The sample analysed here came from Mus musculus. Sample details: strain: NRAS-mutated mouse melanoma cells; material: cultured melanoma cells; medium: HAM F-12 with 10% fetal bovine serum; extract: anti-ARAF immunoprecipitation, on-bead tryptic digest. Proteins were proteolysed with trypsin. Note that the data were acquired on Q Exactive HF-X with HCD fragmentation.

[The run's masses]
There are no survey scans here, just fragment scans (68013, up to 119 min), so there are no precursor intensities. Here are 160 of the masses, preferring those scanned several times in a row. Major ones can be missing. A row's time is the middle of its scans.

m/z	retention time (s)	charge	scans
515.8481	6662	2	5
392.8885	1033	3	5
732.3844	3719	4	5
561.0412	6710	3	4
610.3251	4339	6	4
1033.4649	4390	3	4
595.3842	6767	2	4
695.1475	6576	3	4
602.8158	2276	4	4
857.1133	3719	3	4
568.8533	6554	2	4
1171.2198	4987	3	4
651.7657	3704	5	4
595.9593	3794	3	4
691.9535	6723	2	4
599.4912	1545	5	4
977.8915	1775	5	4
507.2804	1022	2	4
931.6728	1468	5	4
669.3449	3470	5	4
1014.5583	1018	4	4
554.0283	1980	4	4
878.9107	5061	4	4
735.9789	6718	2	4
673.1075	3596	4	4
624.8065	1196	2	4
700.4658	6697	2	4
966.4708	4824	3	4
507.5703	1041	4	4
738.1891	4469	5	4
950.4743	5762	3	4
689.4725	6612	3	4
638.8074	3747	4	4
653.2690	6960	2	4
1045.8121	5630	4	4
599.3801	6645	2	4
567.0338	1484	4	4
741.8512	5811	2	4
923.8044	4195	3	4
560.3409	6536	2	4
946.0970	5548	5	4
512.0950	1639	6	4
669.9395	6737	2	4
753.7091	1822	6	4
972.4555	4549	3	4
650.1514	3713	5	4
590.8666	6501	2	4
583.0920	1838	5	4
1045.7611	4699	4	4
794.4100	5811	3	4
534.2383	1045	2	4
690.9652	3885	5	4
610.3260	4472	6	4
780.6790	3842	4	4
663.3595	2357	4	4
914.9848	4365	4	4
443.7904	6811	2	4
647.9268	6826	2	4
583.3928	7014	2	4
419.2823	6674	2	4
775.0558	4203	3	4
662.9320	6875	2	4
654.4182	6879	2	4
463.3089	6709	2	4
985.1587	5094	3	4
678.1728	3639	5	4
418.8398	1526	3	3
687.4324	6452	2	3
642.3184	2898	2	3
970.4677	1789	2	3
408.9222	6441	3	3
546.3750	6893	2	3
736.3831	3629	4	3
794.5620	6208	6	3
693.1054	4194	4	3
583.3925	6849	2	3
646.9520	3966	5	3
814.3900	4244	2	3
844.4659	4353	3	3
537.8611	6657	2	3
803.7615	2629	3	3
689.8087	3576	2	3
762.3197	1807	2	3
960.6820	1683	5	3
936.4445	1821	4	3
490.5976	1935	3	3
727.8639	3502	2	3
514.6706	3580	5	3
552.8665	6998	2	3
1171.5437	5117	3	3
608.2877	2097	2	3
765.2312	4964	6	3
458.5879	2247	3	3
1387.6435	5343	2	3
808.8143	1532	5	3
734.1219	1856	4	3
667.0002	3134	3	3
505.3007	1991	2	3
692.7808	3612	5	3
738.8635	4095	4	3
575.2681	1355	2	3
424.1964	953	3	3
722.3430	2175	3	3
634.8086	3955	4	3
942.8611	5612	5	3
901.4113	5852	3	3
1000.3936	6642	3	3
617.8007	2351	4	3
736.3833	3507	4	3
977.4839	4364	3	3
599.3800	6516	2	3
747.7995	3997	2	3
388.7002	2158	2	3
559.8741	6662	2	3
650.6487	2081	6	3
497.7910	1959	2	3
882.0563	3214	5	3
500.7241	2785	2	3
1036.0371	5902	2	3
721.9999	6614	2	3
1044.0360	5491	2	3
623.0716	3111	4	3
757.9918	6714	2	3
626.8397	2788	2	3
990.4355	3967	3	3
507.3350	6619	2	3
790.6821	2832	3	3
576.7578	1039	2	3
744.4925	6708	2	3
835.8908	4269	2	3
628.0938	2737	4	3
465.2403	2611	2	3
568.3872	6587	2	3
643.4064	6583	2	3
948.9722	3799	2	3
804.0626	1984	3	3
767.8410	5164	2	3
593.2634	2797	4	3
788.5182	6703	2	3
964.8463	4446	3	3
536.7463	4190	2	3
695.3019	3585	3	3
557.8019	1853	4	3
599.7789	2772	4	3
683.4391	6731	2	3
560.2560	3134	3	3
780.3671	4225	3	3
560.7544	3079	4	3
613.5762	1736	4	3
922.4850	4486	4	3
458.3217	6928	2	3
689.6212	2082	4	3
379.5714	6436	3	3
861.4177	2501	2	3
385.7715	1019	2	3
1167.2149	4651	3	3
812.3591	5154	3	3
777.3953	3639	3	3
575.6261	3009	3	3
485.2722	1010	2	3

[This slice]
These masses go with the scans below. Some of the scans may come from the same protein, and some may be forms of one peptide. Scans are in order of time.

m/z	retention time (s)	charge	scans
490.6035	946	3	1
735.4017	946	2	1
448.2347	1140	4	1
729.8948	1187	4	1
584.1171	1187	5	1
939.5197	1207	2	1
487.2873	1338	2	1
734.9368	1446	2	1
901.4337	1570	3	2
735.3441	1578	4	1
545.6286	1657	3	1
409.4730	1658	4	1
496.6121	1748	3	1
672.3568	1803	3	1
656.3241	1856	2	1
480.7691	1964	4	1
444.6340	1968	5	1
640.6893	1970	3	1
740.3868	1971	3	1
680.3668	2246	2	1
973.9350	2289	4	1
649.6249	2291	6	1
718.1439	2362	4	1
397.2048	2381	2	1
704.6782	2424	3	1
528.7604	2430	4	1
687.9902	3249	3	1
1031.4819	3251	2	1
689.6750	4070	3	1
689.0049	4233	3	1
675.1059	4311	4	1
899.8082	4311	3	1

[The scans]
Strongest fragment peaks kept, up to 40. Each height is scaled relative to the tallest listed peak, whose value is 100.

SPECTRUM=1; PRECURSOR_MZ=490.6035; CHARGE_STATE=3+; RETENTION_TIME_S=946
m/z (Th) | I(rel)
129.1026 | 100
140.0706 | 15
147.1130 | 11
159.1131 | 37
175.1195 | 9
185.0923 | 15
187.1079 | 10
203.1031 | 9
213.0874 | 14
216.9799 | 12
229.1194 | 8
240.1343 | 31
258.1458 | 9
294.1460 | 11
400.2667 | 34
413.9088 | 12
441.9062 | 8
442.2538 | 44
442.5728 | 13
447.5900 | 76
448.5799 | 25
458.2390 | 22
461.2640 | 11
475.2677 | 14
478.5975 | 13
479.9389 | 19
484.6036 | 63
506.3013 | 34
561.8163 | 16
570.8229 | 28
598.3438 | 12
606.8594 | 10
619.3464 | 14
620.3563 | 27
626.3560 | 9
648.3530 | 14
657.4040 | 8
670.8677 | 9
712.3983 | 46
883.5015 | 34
Peak labels:
129.1026	y1-H2O
147.1130	y1
203.1031	a2
213.0874	b2-H2O
400.2667	y3
413.9088	y10+++
442.2538	y7++
447.5900	y11+++
484.6036	precursor-H2O+++
506.3013	y8++
561.8163	y9-H2O++
570.8229	y9++
620.3563	y10++
657.4040	y5
883.5015	y7
Candidates: {"ETVEKPEEKPRK": "99%"}

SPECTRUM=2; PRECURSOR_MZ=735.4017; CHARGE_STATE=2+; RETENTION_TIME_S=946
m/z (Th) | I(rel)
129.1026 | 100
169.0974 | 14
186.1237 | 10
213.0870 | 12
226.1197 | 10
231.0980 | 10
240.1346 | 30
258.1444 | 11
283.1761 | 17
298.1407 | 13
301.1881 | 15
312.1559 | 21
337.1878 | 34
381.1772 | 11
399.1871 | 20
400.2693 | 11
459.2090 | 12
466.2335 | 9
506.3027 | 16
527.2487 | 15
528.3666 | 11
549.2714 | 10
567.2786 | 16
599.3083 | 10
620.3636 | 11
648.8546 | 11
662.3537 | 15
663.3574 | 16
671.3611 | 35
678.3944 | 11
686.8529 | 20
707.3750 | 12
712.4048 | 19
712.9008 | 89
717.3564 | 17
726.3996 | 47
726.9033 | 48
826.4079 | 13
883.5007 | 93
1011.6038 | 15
The same neutral mass as scan 1, at another charge and at about the same time. Shared peaks include scan 1's y3, y7, y8++ and y10++.
Peak labels:
129.1026	y1-H2O
213.0870	b2-H2O
231.0980	b2
312.1559	b3-H2O
400.2693	y3
459.2090	b4
506.3027	y8++
528.3666	y4
620.3636	y10++
662.3537	b11++
726.3996	precursor-H2O++
726.9033	precursor-NH3++
883.5007	y7
1011.6038	y8
Candidates: {"ETVEKPEEKPRK": "99%"}

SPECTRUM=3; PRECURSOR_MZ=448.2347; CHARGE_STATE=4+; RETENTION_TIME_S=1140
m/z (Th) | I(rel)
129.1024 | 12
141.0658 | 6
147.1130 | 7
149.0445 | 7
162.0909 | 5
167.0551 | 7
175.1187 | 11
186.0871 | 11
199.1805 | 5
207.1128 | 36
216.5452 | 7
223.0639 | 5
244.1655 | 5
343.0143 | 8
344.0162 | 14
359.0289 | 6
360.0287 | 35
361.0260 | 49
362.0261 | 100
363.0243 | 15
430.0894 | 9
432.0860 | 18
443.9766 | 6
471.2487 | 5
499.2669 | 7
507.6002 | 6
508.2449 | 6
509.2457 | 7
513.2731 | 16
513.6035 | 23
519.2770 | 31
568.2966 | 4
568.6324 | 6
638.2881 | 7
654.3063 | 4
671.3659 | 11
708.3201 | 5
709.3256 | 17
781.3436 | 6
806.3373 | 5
Peak labels: -
Candidates: none found

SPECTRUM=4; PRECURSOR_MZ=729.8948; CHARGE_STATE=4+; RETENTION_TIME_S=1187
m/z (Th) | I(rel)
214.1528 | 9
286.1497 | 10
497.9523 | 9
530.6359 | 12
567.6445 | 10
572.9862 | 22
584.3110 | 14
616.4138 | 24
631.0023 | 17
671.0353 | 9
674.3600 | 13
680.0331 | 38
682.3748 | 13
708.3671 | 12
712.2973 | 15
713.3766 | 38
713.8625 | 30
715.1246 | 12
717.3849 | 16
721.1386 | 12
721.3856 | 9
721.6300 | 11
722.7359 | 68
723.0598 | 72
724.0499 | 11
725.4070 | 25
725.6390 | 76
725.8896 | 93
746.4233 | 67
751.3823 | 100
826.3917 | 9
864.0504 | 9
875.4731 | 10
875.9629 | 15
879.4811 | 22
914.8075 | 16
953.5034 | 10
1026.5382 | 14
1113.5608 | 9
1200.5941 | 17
Peak labels:
286.1497	b2
497.9523	b12+++
572.9862	b14+++
584.3110	b9++
631.0023	b16+++
680.0331	b17+++
682.3748	b11++
713.3766	y12++
722.7359	b18+++
725.6390	precursor-NH3++++
725.8896	precursor-NH3++++ 13C
746.4233	b12++
751.3823	y6
875.4731	y15++
879.4811	y7
914.8075	b23+++
1026.5382	y8
1113.5608	y9
1200.5941	y10
Candidates: {"REERPENKKPVKPQSSFKPENHVR": "90%"}

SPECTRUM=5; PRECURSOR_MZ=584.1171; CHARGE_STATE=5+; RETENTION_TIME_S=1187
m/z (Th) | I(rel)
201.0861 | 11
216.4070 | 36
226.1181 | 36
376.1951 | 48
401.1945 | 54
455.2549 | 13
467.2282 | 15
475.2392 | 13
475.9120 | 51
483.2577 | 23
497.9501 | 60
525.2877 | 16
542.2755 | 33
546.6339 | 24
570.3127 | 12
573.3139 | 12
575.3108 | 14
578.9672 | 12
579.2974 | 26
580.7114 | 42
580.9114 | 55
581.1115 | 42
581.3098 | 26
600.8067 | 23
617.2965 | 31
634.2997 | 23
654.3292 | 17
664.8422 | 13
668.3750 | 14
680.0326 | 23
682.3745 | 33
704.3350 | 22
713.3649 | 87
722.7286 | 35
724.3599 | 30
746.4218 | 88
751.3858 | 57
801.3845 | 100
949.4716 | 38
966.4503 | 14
Same neutral mass as scan 4, in a different charge state and at about the same time. Shared peaks include that scan's b11++, b12++, b12+++, b17+++, b18+++, y6 and y12++.
Peak labels:
226.1181	internal-PQ
376.1951	y6++
455.2549	b11+++
475.9120	y12+++
497.9501	b12+++
525.2877	y4
575.3108	b9-H2O++
580.7114	precursor-NH3^5
580.9114	precursor-NH3^5 13C
581.1115	precursor-NH3^5 13C2
581.3098	precursor-NH3^5 13C3
600.8067	y10++
654.3292	y5
664.8422	y11++
680.0326	b17+++
682.3745	b11++
713.3649	y12++
722.7286	b18+++
746.4218	b12++
751.3858	y6
Candidates: {"REERPENKKPVKPQSSFKPENHVR": "90%"}

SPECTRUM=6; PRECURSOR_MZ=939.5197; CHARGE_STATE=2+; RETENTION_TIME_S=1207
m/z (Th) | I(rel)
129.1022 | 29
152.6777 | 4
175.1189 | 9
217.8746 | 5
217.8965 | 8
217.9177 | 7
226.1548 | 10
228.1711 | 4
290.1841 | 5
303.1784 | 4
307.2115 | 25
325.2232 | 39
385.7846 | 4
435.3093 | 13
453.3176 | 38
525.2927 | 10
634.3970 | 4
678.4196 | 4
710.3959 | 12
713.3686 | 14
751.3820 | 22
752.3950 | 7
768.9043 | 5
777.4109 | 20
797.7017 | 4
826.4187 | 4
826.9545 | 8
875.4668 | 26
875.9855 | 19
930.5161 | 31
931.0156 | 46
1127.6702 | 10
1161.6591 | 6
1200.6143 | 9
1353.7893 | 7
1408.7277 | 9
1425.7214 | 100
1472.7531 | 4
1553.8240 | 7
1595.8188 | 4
Against scan 5, this peptide measures about 1038.52 Da lighter. Recurring here: scan 5's y4, y6 and y12++.
Peak labels:
175.1189	y1
226.1548	b2
228.1711	internal-VK
307.2115	b3-H2O
325.2232	b3
435.3093	b4-H2O
453.3176	b4
525.2927	y4
678.4196	b6
713.3686	y12++
751.3820	y6
768.9043	y13-NH3++
777.4109	y13++
826.9545	y14++
875.4668	y15++
930.5161	precursor-H2O++
931.0156	precursor-NH3++
1127.6702	b10
1200.6143	y10
1425.7214	y12
1553.8240	y13
Candidates: {"KPVKPQSSFKPENHVR": "99%"}

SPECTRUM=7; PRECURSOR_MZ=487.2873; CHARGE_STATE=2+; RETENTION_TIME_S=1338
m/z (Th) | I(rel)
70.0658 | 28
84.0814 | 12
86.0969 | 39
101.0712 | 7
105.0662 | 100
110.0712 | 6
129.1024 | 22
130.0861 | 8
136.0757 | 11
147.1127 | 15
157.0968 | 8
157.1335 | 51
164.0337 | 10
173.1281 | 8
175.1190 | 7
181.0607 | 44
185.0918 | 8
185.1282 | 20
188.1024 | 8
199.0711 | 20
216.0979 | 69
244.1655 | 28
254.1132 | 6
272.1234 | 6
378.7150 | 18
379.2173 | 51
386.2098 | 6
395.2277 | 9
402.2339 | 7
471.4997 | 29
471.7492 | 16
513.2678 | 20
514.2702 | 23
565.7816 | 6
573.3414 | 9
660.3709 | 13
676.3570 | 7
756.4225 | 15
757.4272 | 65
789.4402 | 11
Peak labels:
84.0814	immonium K-NH3
86.0969	immonium L/I
129.1024	y1-H2O
130.0861	y1-NH3
147.1127	y1
157.1335	a2
185.1282	b2
395.2277	y7++
676.3570	y6
789.4402	y7
Candidates: {"AILDKATNK": "90%"}

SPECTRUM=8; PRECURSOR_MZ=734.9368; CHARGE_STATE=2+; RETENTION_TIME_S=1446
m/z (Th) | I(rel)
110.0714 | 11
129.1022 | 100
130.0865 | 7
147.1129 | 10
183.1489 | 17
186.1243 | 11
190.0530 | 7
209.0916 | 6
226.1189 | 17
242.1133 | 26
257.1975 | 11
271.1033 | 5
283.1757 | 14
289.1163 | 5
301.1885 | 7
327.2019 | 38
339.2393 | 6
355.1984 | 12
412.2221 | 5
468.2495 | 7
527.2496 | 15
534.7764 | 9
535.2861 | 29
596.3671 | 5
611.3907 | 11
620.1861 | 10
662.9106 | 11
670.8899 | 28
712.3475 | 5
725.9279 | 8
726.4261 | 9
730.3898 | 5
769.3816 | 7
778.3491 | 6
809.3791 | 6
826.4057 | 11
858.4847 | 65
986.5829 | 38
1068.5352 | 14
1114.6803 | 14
Peak labels:
129.1022	y1-H2O
130.0865	y1-NH3
147.1129	y1
242.1133	b3
327.2019	a4
339.2393	internal-PIK
355.1984	b4
596.3671	b11++
611.3907	b6
662.9106	y11++
725.9279	precursor-H2O++
726.4261	precursor-NH3++
858.4847	y7
986.5829	y8
1114.6803	y9
Candidates: {"SGPIKKPVLRDMK": "99%"}

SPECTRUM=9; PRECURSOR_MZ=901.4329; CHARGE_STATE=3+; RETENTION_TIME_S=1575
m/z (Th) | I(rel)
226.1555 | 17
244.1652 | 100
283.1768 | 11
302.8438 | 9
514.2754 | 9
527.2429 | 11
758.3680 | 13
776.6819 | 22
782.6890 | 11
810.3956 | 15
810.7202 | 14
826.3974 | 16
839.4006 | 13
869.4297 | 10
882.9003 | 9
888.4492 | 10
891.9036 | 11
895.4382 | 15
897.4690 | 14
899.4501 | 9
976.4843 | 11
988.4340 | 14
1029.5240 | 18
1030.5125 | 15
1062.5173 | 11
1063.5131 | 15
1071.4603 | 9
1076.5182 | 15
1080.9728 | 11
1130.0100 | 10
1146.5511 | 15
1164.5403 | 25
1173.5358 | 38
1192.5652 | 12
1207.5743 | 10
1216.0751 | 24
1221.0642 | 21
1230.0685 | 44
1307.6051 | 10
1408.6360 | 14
Peak labels:
226.1555	y2-H2O
244.1652	y2
810.3956	y22+++
839.4006	y23+++
895.4382	precursor-H2O+++
988.4340	b18++
1130.0100	b21++
1146.5511	y21++
1173.5358	b22++
1221.0642	b23-H2O++
1230.0685	b23++
Candidates: {"SVSHGSNHAQNAEEQRNEPSVSIPK": "60%"}

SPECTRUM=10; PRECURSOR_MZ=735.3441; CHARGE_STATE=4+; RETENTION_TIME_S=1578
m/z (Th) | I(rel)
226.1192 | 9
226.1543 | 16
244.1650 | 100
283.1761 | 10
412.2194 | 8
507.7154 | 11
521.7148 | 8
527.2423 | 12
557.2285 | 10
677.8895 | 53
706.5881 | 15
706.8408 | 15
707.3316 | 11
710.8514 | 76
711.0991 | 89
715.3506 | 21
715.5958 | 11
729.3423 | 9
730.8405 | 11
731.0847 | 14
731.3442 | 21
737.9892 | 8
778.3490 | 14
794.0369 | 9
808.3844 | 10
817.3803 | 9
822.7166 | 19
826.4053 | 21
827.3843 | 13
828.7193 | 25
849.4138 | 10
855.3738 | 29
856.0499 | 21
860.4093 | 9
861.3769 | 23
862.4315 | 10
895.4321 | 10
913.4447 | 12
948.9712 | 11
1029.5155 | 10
Peak labels:
226.1543	y2-H2O
244.1650	y2
521.7148	b9++
557.2285	b10++
710.8514	precursor-H3PO4++++
711.0991	precursor-H3PO4++++ 13C
729.3423	b14-H3PO4++
730.8405	precursor-H2O++++
731.0847	precursor-NH3++++
737.9892	b19+++
849.4138	y15++
861.3769	b23+++
913.4447	y16++
948.9712	y17++
Candidates: {"RSVS(+79.97)HGSNHAQNAEEQRNEPSVSIPK": "30%", "RS(+79.97)VSHGSNHAQNAEEQRNEPSVSIPK": "25%", "RSVSHGS(+79.97)NHAQNAEEQRNEPSVSIPK": "25%"}

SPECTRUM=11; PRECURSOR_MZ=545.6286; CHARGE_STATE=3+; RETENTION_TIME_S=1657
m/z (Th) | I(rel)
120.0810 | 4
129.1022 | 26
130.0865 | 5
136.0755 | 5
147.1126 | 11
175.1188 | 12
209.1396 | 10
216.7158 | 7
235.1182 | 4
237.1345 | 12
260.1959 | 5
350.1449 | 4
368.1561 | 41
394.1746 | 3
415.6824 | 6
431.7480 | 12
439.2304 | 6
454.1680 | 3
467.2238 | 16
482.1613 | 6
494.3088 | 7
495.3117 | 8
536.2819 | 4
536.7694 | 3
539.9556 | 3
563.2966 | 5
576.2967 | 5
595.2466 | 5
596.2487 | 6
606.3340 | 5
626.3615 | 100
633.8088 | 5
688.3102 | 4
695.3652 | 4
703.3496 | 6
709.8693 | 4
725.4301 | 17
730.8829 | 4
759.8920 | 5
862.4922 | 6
Peak labels:
120.0810	immonium F
175.1188	y1
539.9556	precursor-NH3+++
576.2967	y12++
606.3340	y6
633.8088	y13++
695.3652	b14++
703.3496	y14-NH3++
730.8829	b15++
759.8920	y15-NH3++
Candidates: {"VLRDSSGASRGVGFAR": "90%"}

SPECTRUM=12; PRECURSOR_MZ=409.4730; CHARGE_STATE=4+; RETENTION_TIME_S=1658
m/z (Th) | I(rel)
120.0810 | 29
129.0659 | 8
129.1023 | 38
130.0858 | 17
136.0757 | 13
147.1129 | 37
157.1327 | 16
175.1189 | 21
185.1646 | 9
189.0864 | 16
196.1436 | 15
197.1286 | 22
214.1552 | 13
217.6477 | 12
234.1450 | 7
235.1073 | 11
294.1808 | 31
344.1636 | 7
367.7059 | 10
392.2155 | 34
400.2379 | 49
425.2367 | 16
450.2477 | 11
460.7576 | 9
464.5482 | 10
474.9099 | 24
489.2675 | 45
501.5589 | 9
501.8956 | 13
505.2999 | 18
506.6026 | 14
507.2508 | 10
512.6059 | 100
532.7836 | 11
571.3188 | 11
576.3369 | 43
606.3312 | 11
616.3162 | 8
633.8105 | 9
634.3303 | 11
Same neutral mass as scan 11, in a different charge state and at about the same time. Shared peaks include that scan's y1, y6 and y13++.
Peak labels:
120.0810	immonium F
175.1189	y1
185.1646	a2
425.2367	y8++
450.2477	y4
460.7576	y9++
474.9099	y14+++
489.2675	y10++
512.6059	y15+++
532.7836	y11++
571.3188	b5
606.3312	y6
633.8105	y13++
Candidates: {"VLRDSSGASRGVGFAR": "99%"}

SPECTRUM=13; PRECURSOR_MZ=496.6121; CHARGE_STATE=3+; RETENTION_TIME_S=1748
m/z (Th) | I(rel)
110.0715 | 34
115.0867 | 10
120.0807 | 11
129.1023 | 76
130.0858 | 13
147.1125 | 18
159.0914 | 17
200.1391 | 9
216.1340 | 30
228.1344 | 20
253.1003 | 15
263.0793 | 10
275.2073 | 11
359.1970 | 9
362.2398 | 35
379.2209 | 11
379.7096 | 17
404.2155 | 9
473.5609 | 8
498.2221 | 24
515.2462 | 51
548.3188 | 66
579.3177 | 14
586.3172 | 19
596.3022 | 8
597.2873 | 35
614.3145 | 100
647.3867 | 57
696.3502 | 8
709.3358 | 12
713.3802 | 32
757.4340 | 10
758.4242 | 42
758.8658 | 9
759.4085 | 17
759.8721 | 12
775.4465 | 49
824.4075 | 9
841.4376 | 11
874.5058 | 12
Peak labels:
129.1023	y1-H2O
130.0858	y1-NH3
147.1125	y1
159.0914	immonium W
200.1391	internal-QV-CO
216.1340	internal-SK
228.1344	internal-QV
275.2073	y2
362.2398	y3
379.2209	y6-H2O++
379.7096	y6-NH3++
498.2221	b4-NH3
515.2462	b4
548.3188	y4
586.3172	a5
596.3022	b5-H2O
597.2873	b5-NH3
614.3145	b5
647.3867	y5
696.3502	b6-NH3
713.3802	b6
757.4340	y6-H2O
758.4242	y6-NH3
775.4465	y6
824.4075	b7-NH3
841.4376	b7
874.5058	y7
Candidates: {"KEEQVVQVWSKK": "99%"}

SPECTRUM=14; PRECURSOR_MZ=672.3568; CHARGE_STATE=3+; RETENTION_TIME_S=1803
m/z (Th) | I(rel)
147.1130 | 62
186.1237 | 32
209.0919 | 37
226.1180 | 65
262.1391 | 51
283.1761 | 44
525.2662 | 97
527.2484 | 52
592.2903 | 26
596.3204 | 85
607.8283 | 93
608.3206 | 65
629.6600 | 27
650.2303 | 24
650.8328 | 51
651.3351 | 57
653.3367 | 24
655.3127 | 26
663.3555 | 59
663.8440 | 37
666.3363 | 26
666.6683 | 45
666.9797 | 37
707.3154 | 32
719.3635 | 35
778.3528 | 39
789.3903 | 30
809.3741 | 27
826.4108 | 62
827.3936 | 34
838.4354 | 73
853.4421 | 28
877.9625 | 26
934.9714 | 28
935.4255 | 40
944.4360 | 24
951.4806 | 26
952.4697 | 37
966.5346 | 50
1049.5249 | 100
Peak labels:
147.1130	y1
262.1391	y2
525.2662	y8++
596.3204	b5
666.6683	precursor-NH3+++
838.4354	b7
934.9714	b15++
951.4806	y15++
952.4697	y7
966.5346	b8
1049.5249	y8
Candidates: {"IDNRPLEKPYIREEDK": "90%"}

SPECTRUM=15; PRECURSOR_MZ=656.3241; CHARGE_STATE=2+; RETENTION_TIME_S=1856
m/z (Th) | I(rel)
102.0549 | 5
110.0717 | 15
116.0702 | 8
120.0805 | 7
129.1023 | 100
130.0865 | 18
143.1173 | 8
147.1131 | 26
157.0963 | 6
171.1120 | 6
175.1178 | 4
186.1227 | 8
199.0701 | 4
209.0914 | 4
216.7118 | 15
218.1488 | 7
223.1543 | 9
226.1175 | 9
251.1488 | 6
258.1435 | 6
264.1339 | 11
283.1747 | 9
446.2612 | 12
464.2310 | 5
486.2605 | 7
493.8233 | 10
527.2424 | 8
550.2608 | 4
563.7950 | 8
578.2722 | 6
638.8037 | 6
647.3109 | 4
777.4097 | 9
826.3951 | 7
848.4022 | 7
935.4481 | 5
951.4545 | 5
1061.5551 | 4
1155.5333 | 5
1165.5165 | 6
Peak labels:
102.0549	immonium E
120.0805	immonium F
129.1023	a2
130.0865	y1-NH3
147.1131	y1
157.0963	b2
186.1227	a3
258.1435	y2-H2O
464.2310	y4
578.2722	y10++
647.3109	precursor-H2O++
848.4022	b8
935.4481	b9
951.4545	y8
1155.5333	y10
1165.5165	b11
Candidates: {"GVGFARMESTEK": "90%"}

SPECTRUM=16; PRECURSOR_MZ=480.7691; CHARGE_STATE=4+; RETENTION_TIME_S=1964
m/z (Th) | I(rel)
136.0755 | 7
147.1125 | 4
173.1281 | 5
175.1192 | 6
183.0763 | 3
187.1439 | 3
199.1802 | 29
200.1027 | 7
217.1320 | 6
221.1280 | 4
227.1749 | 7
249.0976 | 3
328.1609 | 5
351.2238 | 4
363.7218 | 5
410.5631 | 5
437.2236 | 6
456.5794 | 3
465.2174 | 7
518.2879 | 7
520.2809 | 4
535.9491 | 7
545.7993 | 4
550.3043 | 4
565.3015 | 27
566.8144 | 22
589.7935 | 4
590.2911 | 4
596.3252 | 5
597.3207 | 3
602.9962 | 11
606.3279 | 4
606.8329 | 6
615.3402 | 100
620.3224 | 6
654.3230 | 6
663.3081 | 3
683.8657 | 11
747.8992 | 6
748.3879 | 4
Peak labels:
175.1192	y1
199.1802	a2
200.1027	internal-AQ
227.1749	b2
328.1609	internal-AQQ
363.7218	y6++
410.5631	y11+++
465.2174	internal-AQQH
518.2879	y9++
565.3015	y15+++
566.8144	y10++
602.9962	y16+++
606.8329	y11-NH3++
615.3402	y11++
683.8657	y12++
747.8992	y13++
Candidates: {"LLAQQHPPPPDRQIPGR": "99%"}

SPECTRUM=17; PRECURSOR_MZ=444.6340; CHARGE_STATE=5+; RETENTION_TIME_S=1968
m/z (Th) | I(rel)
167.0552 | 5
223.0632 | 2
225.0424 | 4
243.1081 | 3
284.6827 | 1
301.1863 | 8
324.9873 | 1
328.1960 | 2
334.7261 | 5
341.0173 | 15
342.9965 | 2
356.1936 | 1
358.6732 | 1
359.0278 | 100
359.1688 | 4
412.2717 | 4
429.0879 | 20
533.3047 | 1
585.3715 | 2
Peak labels:
533.3047	y4
Candidates: {"QDGPLPKPHSVSLNDTETRK": "60%"}

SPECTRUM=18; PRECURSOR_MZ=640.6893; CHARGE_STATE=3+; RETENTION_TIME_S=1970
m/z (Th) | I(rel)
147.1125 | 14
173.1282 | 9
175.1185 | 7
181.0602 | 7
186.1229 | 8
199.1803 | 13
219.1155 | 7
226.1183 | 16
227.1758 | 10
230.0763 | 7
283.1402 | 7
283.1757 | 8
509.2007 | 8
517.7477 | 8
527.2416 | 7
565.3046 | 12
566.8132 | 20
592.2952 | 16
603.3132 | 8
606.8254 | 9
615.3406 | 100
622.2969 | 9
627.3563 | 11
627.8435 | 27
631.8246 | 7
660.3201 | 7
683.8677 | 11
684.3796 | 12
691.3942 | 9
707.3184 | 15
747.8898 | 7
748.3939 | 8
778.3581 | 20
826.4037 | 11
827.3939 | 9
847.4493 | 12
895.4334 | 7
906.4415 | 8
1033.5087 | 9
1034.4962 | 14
Same neutral mass as scan 16, in a different charge state and at about the same time. Recurring here: scan 16's b2, y1, y10++, y11++, y12++ and y13++.
Peak labels:
175.1185	y1
199.1803	a2
227.1758	b2
566.8132	y10++
606.8254	y11-NH3++
615.3406	y11++
683.8677	y12++
691.3942	b6
747.8898	y13++
748.3939	y13++ 13C
847.4493	y15++
Candidates: {"LLAQQHPPPPDRQIPGR": "90%"}

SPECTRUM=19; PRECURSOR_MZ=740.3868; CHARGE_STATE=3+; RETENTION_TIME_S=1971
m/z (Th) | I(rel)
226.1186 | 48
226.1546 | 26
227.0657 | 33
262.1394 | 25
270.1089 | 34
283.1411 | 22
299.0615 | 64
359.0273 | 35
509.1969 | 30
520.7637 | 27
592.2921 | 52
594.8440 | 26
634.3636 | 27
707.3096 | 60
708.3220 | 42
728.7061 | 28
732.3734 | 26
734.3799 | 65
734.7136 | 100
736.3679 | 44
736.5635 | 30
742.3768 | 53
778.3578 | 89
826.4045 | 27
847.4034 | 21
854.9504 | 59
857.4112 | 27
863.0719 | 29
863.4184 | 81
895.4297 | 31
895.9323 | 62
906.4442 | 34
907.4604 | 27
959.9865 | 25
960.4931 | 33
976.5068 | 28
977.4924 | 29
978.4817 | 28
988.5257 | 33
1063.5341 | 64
Peak labels:
227.0657	b2-NH3
270.1089	internal-DGP
520.7637	b10-NH3++
734.3799	precursor-H2O+++
734.7136	precursor-NH3+++
742.3768	y13++
854.9504	y15++
863.4184	y7
976.5068	y8
988.5257	y18++
1063.5341	y9
Candidates: {"QDGPLPKPHSVSLNDTETRK": "90%"}

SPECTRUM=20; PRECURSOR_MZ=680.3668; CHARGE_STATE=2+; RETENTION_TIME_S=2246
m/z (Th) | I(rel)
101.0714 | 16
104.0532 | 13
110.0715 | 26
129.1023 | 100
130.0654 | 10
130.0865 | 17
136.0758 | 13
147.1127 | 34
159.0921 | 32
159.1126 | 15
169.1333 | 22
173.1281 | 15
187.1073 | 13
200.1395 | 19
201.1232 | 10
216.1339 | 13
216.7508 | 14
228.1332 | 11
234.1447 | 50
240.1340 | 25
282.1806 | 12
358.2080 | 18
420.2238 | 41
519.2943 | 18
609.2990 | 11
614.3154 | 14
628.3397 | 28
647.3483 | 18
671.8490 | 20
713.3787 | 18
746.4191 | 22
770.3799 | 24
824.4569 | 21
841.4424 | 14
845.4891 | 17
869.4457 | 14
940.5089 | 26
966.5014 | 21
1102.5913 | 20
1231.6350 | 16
Relative to scan 13, the neutral mass is about 128.10 Da lighter. Shared peaks include that scan's b5, b6, b7 and y1. Moved by the same mass: that scan's y3 to 234.1447 (y2 here), y4 to 420.2238 (y3 here), y5 to 519.2943 (y4 here), y6 to 647.3483 (y5 here), y7 to 746.4191 (y6 here).
Peak labels:
101.0714	immonium Q
129.1023	y1-H2O
130.0865	y1-NH3
147.1127	y1
159.0921	immonium W
200.1395	internal-QV-CO
216.1339	y2-H2O
228.1332	internal-QV
234.1447	y2
240.1340	b2-H2O
420.2238	y3
519.2943	y4
614.3154	b5
647.3483	y5
671.8490	precursor-NH3++
713.3787	b6
746.4191	y6
841.4424	b7
845.4891	y7
940.5089	b8
1102.5913	y9
1231.6350	y10
Candidates: {"KEEQVVQVWSK": "99%"}

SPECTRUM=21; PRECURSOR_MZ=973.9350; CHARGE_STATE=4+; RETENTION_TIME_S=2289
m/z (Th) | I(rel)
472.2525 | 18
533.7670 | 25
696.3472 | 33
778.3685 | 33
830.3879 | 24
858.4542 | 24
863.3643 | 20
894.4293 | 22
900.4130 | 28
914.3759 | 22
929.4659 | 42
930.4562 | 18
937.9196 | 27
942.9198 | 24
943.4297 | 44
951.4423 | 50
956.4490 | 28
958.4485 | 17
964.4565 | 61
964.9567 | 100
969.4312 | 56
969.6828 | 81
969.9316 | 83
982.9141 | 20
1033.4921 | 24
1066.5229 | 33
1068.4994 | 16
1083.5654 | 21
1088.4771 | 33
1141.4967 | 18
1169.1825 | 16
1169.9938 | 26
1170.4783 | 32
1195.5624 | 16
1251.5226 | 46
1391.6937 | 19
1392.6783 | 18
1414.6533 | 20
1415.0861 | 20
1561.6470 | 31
Peak labels:
472.2525	y4
533.7670	y9++
696.3472	y12++
914.3759	b17++
929.4659	y8
956.4490	y17-NH3++
964.9567	y17++
969.4312	precursor-H2O++++
969.6828	precursor-NH3++++
969.9316	precursor-NH3++++ 13C
982.9141	b18++
1033.4921	y18++
1066.5229	y9
1068.4994	y28+++
1169.9938	b22++
1195.5624	y10
1251.5226	b23++
1391.6937	y12
1561.6470	b15
Candidates: {"SAEETGDARPETAMDHEHMTAAYPVEHSQLETHSK": "90%"}

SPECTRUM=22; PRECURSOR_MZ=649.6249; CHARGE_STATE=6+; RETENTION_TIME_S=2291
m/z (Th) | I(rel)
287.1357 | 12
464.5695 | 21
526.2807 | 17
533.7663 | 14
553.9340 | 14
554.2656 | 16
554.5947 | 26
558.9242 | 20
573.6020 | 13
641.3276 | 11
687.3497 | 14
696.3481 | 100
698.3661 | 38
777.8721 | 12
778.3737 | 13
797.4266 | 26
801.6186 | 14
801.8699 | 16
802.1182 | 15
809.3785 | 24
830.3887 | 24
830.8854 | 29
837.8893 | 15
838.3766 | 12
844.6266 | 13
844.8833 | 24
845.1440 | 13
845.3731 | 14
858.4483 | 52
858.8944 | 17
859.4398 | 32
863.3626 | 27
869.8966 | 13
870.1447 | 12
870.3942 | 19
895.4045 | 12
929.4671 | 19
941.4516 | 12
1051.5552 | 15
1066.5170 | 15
Same neutral mass as scan 21, at another charge and at about the same time. Recurring here: scan 21's y8, y9, y9++ and y12++.
Peak labels:
464.5695	y12+++
533.7663	y9++
687.3497	y12-H2O++
696.3481	y12++
777.8721	y13++
778.3737	y13++ 13C
929.4671	y8
1066.5170	y9
Candidates: {"SAEETGDARPETAMDHEHMTAAYPVEHSQLETHSK": "60%"}

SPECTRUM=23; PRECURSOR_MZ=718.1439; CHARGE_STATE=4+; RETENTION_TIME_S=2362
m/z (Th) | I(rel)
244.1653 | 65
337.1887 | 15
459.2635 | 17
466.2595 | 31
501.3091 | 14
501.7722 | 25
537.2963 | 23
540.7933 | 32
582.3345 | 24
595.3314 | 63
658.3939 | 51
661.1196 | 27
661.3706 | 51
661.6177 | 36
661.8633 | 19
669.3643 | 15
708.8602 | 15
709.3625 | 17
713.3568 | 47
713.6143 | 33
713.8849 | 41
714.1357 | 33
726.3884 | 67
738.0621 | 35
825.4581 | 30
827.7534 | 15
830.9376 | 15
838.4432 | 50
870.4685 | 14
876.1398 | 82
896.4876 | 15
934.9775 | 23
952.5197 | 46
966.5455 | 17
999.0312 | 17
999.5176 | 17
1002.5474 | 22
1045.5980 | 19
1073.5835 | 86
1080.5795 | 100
Compared with scan 14, the neutral mass is about 854.50 Da heavier. Recurring here: scan 14's b7, b8 and b15++. Shifted by that mass, divided by the ion's charge: that scan's y8++ to 952.5197 (y16++ here).
Peak labels:
244.1653	y2
501.3091	y9++
658.3939	y6
661.1196	y22++++
661.3706	b11-H2O++
661.8633	b11-NH3++
713.8849	precursor-NH3++++
714.1357	precursor-NH3++++ 13C
738.0621	b18+++
838.4432	b7
876.1398	b22+++
934.9775	b15++
952.5197	y16++
966.5455	b8
999.0312	b16++
1045.5980	b9-H2O
Candidates: {"IDNRPLEKPYIREEDKSKPGFLPK": "90%"}

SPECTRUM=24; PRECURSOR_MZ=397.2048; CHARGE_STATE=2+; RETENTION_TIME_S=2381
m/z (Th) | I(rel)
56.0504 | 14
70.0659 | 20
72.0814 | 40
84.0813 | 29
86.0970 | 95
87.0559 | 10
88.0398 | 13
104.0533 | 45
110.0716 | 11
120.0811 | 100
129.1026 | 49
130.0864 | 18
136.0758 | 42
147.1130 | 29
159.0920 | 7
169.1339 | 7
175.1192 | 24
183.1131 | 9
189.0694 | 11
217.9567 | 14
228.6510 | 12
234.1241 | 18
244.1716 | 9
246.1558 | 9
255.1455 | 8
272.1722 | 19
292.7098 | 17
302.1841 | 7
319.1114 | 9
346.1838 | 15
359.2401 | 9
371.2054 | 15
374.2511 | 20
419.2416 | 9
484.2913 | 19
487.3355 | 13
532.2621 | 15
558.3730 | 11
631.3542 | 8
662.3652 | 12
Peak labels:
70.0659	immonium P
72.0814	immonium V
104.0533	immonium M
120.0811	immonium F
175.1192	y1
189.0694	b2
255.1455	y2-NH3
272.1722	y2
419.2416	y3
662.3652	y6
Candidates: {"MGSVFPR": "99%"}

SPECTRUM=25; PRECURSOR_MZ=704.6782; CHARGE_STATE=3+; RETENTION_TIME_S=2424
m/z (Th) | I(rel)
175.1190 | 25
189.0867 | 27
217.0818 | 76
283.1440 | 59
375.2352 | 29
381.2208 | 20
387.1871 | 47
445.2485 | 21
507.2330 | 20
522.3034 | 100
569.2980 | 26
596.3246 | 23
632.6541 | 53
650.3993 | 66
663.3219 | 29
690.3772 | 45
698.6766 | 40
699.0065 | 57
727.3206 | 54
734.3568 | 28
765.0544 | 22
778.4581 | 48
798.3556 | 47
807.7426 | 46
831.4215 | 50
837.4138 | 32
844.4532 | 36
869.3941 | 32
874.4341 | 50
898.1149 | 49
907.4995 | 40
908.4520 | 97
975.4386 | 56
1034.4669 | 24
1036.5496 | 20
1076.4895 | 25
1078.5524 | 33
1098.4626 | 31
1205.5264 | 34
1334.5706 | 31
Peak labels:
175.1190	y1
189.0867	a2
217.0818	b2
375.2352	y3
381.2208	y6-NH3++
387.1871	b4
445.2485	y7-H2O++
522.3034	y4
569.2980	y9++
632.6541	y16+++
650.3993	y5
698.6766	precursor-H2O+++
699.0065	precursor-NH3+++
778.4581	y6
869.3941	b15++
907.4995	y7
975.4386	b9
1036.5496	y8
1076.4895	b10
1205.5264	b11
1334.5706	b12
Candidates: {"TDVARDSTETEEQKFLSR": "99%"}
Apparently also in the isolation window: SEIGIAM(+15.99)GSGTAVAK/2 at m/z 704.36, with y8 690.3772, y9 837.4138, y10 908.4520, y12 1078.5524

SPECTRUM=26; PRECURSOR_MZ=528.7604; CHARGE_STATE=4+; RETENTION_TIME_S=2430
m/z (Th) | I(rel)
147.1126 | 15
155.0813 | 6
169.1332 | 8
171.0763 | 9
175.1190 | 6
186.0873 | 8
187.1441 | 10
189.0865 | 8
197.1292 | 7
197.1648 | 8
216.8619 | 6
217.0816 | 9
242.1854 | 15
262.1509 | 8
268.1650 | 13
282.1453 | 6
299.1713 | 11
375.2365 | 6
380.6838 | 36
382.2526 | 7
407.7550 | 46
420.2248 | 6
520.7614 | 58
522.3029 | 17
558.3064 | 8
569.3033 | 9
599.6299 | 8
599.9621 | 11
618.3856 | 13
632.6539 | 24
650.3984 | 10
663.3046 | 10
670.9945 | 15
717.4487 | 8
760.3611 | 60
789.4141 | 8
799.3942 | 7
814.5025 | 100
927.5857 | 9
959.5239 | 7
Same neutral mass as scan 25, at another charge and at about the same time. The peaks in common include scan 25's b2, y1, y3, y4, y5, y9++ and y16+++.
Peak labels:
175.1190	y1
189.0865	a2
217.0816	b2
262.1509	y2
375.2365	y3
522.3029	y4
569.3033	y9++
599.6299	y15+++
599.9621	y15+++ 13C
632.6539	y16+++
650.3984	y5
670.9945	y17+++
Candidates: {"TDVARDSTETEEQKFLSR": "99%"}
Apparently also in the isolation window: KLPVVSSVVK/2 at m/z 528.34, with y1 147.1126, b2 242.1854, y6 618.3856, y7 717.4487, y8 814.5025, y9 927.5857

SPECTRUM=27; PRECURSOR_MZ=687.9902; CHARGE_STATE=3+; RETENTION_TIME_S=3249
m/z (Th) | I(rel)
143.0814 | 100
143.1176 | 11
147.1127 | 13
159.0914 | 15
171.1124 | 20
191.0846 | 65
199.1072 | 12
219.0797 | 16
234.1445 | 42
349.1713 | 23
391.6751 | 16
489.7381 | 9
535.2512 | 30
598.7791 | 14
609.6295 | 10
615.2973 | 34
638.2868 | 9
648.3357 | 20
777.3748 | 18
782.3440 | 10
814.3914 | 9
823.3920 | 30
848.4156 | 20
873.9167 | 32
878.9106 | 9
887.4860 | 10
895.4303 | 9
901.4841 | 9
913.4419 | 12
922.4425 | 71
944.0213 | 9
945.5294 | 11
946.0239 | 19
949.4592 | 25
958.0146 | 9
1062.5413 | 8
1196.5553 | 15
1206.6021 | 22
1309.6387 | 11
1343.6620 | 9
Peak labels:
147.1127	y1
159.0914	immonium W
171.1124	internal-PT-CO
191.0846	a2
199.1072	internal-PT
219.0797	b2
234.1445	y2
349.1713	y3
535.2512	y4
615.2973	y17+++
638.2868	internal-PTSQSH
648.3357	y5
777.3748	y6
814.3914	y15-H2O++
823.3920	y15++
848.4156	y7
873.9167	y16++
913.4419	y17-H2O++
922.4425	y17++
949.4592	y8
1062.5413	y9
1206.6021	y11
1343.6620	y12
Candidates: {"SMPTSQSHGSLTAELWDSK": "99%"}

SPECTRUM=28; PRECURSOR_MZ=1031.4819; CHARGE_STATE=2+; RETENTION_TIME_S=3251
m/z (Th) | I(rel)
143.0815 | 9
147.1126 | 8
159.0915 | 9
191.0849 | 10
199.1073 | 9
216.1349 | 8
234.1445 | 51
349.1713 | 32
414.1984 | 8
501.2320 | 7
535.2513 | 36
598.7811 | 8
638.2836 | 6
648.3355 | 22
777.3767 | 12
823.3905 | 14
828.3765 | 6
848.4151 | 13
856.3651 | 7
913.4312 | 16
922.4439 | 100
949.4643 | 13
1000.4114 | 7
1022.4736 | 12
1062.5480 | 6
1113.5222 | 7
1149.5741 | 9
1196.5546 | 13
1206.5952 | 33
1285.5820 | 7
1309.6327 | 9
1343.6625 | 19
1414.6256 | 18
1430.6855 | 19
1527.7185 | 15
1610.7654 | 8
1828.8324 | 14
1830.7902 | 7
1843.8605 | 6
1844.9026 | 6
The same neutral mass as scan 27, at another charge and at about the same time. Shared peaks include that scan's y6, y7, y8, y9, y11, y12, y15++ and y17++.
Peak labels:
147.1126	y1
159.0915	immonium W
191.0849	a2
199.1073	internal-PT
216.1349	y2-H2O
234.1445	y2
349.1713	y3
414.1984	internal-PTSQ
501.2320	internal-PTSQS
535.2513	y4
598.7811	b12-H2O++
648.3355	y5
777.3767	y6
823.3905	y15++
848.4151	y7
856.3651	b8
913.4312	y17-H2O++
922.4439	y17++
949.4643	y8
1000.4114	b10
1022.4736	precursor-H2O++
1062.5480	y9
1149.5741	y10
1196.5546	b12-H2O
1206.5952	y11
1285.5820	b13
1343.6625	y12
1414.6256	b14
1430.6855	y13
1527.7185	b15
1828.8324	b17
1843.8605	y17
Candidates: {"SMPTSQSHGSLTAELWDSK": "99%"}

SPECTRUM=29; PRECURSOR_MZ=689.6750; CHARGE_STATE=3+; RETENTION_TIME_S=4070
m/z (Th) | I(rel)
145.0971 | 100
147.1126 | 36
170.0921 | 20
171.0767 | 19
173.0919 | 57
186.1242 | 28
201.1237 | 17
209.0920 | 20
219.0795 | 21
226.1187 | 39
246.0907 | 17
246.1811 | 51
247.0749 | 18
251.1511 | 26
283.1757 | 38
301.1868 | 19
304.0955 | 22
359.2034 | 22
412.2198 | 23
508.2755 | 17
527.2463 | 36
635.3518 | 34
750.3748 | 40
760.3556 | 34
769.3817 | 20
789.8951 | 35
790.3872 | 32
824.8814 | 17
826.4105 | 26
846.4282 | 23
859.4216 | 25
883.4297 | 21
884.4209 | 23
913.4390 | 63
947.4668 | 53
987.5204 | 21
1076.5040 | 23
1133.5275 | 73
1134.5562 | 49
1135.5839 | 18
Peak labels:
145.0971	a2
147.1126	y1
173.0919	b2
246.1811	y2
508.2755	y4
760.3556	y6
789.8951	y13++
846.4282	y14++
859.4216	y7
947.4668	y16++
987.5204	y8
Candidates: {"TASDLSEDLFKVHDFDVK with an M+1 precursor": "99%"}

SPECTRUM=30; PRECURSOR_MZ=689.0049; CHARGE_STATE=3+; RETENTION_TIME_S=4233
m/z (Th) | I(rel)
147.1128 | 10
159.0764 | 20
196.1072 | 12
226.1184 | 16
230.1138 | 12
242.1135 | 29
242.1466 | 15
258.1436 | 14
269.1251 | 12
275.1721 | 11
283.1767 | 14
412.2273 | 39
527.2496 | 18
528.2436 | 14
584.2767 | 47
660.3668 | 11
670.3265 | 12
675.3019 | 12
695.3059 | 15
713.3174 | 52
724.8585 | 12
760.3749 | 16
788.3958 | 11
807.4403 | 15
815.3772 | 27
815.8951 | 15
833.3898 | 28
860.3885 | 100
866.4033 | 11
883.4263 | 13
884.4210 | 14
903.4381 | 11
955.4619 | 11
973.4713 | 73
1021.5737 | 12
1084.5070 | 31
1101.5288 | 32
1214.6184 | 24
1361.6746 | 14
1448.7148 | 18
Peak labels:
147.1128	y1
159.0764	b2
230.1138	internal-TQ
242.1135	b3-H2O
258.1436	y2-NH3
275.1721	y2
412.2273	y3
527.2496	y4
528.2436	b6-H2O
584.2767	y5
695.3059	y6-H2O
713.3174	y6
724.8585	y12++
760.3749	y13++
815.8951	y14-NH3++
833.3898	b9-H2O
860.3885	y7
866.4033	y15-NH3++
903.4381	y16++
955.4619	y8-H2O
973.4713	y8
1084.5070	y9-NH3
1101.5288	y9
1214.6184	y10
1361.6746	y11
1448.7148	y12
Candidates: {"GTTGTQASFLQLFEGDHQK": "99%"}

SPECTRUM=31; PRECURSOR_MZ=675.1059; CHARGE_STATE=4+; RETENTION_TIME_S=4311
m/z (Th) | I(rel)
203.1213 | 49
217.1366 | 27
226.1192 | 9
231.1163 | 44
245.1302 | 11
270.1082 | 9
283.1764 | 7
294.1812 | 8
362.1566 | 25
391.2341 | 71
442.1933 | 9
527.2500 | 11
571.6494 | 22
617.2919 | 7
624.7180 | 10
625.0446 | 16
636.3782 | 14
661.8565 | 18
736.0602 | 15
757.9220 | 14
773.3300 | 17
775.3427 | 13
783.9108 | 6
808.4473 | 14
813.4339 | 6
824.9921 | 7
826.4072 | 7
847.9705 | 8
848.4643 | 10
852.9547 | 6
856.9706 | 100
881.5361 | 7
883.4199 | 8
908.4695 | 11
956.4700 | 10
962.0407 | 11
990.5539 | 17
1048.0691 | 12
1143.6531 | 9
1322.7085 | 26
Peak labels:
203.1213	a2
217.1366	internal-MI-CO
231.1163	b2
245.1302	internal-MI
270.1082	internal-DGP
294.1812	y2
362.1566	b3
391.2341	y3
442.1933	internal-PTGAD
571.6494	y16+++
636.3782	y11++
757.9220	y14++
775.3427	b7
808.4473	y15++
826.4072	b16++
847.9705	y16-H2O++
848.4643	y16-NH3++
856.9706	y16++
962.0407	y18++
990.5539	y19++
1048.0691	y20++
1143.6531	y10
Candidates: {"MVMIQDGPLPTGADKPLRITGDPFK": "99%"}

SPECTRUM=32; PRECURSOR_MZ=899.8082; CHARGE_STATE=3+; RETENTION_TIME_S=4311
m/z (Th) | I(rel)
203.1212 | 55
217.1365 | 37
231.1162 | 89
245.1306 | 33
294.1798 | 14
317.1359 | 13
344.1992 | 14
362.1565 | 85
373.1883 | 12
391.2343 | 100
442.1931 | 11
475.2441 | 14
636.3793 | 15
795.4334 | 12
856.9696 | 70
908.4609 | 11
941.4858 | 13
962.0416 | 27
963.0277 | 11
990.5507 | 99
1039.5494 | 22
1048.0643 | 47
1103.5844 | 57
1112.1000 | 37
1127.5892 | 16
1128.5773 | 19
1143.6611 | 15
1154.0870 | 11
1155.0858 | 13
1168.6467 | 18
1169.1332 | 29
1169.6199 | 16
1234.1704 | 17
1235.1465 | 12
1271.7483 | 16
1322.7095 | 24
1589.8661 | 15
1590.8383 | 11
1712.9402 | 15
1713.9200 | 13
The same neutral mass as scan 31, at another charge and at about the same time. Recurring here: scan 31's y2, y3, y10, y11++, y16++, y18++, y19++ and y20++.
Peak labels:
203.1212	a2
217.1365	internal-MI-CO
231.1162	b2
245.1306	internal-MI
294.1798	y2
344.1992	internal-VMI
362.1565	b3
373.1883	internal-MIQ
391.2343	y3
442.1931	internal-PTGAD
475.2441	b4
636.3793	y11++
856.9696	y16++
962.0416	y18++
990.5507	y19++
1039.5494	y20-NH3++
1048.0643	y20++
1103.5844	y21-NH3++
1112.1000	y21++
1143.6611	y10
1154.0870	b22++
1168.6467	y22++
1234.1704	y23++
1271.7483	y11
1712.9402	y16
Candidates: {"MVMIQDGPLPTGADKPLRITGDPFK": "90%"}

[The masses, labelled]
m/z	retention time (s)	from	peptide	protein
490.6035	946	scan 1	ETVEKPEEKPRK	Prrc2c
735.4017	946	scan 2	ETVEKPEEKPRK	Prrc2c
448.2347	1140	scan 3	unlabelled	-
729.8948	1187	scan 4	REERPENKKPVKPQSSFKPENHVR	Prrc2c
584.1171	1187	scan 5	REERPENKKPVKPQSSFKPENHVR	Prrc2c
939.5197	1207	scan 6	KPVKPQSSFKPENHVR	Prrc2c
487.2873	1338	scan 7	AILDKATNK	Rbms1
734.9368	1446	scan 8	SGPIKKPVLRDMK	Prrc2c
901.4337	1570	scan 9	SVSHGSNHAQNAEEQRNEPSVSIPK (uncertain)	Prrc2c, if the peptide is right
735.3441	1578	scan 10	RSVS(+79.97)HGSNHAQNAEEQRNEPSVSIPK (site uncertain)	Prrc2c
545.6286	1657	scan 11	VLRDSSGASRGVGFAR	Rbms1
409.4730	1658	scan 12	VLRDSSGASRGVGFAR	Rbms1
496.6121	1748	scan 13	KEEQVVQVWSKK	Prrc2c
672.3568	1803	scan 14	IDNRPLEKPYIREEDK	Prrc2c
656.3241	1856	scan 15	GVGFARMESTEK	Rbms1 (or a close relative)
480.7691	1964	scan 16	LLAQQHPPPPDRQIPGR	Prrc2c
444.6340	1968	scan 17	QDGPLPKPHSVSLNDTETRK (uncertain)	Vapa, if the peptide is right
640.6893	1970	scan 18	LLAQQHPPPPDRQIPGR	Prrc2c
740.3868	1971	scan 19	QDGPLPKPHSVSLNDTETRK	Vapa
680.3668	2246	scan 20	KEEQVVQVWSK	Prrc2c
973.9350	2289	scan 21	SAEETGDARPETAMDHEHMTAAYPVEHSQLETHSK	Prrc2c
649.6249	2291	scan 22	SAEETGDARPETAMDHEHMTAAYPVEHSQLETHSK (uncertain)	Prrc2c, if the peptide is right
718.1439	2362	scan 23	IDNRPLEKPYIREEDKSKPGFLPK	Prrc2c
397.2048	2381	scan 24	MGSVFPR	Cdc42bpg
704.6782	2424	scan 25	TDVARDSTETEEQKFLSR	Prrc2c
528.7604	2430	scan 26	TDVARDSTETEEQKFLSR	Prrc2c
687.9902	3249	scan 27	SMPTSQSHGSLTAELWDSK	Prrc2c
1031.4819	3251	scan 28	SMPTSQSHGSLTAELWDSK	Prrc2c
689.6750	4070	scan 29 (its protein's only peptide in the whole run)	TASDLSEDLFKVHDFDVK with an M+1 precursor	Rtf1 (rests on one peptide)
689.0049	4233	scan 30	GTTGTQASFLQLFEGDHQK	Adsl
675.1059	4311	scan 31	MVMIQDGPLPTGADKPLRITGDPFK	Fubp3
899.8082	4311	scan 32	MVMIQDGPLPTGADKPLRITGDPFK	Fubp3

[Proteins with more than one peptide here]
- Scans 1, 2, 4, 5, 6, 8, 10, 13, 14, 16, 18, 20, 21, 23, 25, 26, 27 and 28: 13 peptides of Protein PRRC2C (Prrc2c, Q3TLH4). These scans cover residues 413-429, 800-852, 898-923, 933-944, 988-1000, 1262-1309, 1674-1685 and 1929-1947 of its 2846 residues. Scans 9 and 22 may belong here too.
- Scans 7, 11, 12 and 15: 3 peptides of RNA-binding motif, single-stranded-interacting protein 1 (Rbms1, Q91W59). These scans cover residues 93-101 and 172-193 of its 403 residues. 1 of the peptides could also come from a close relative.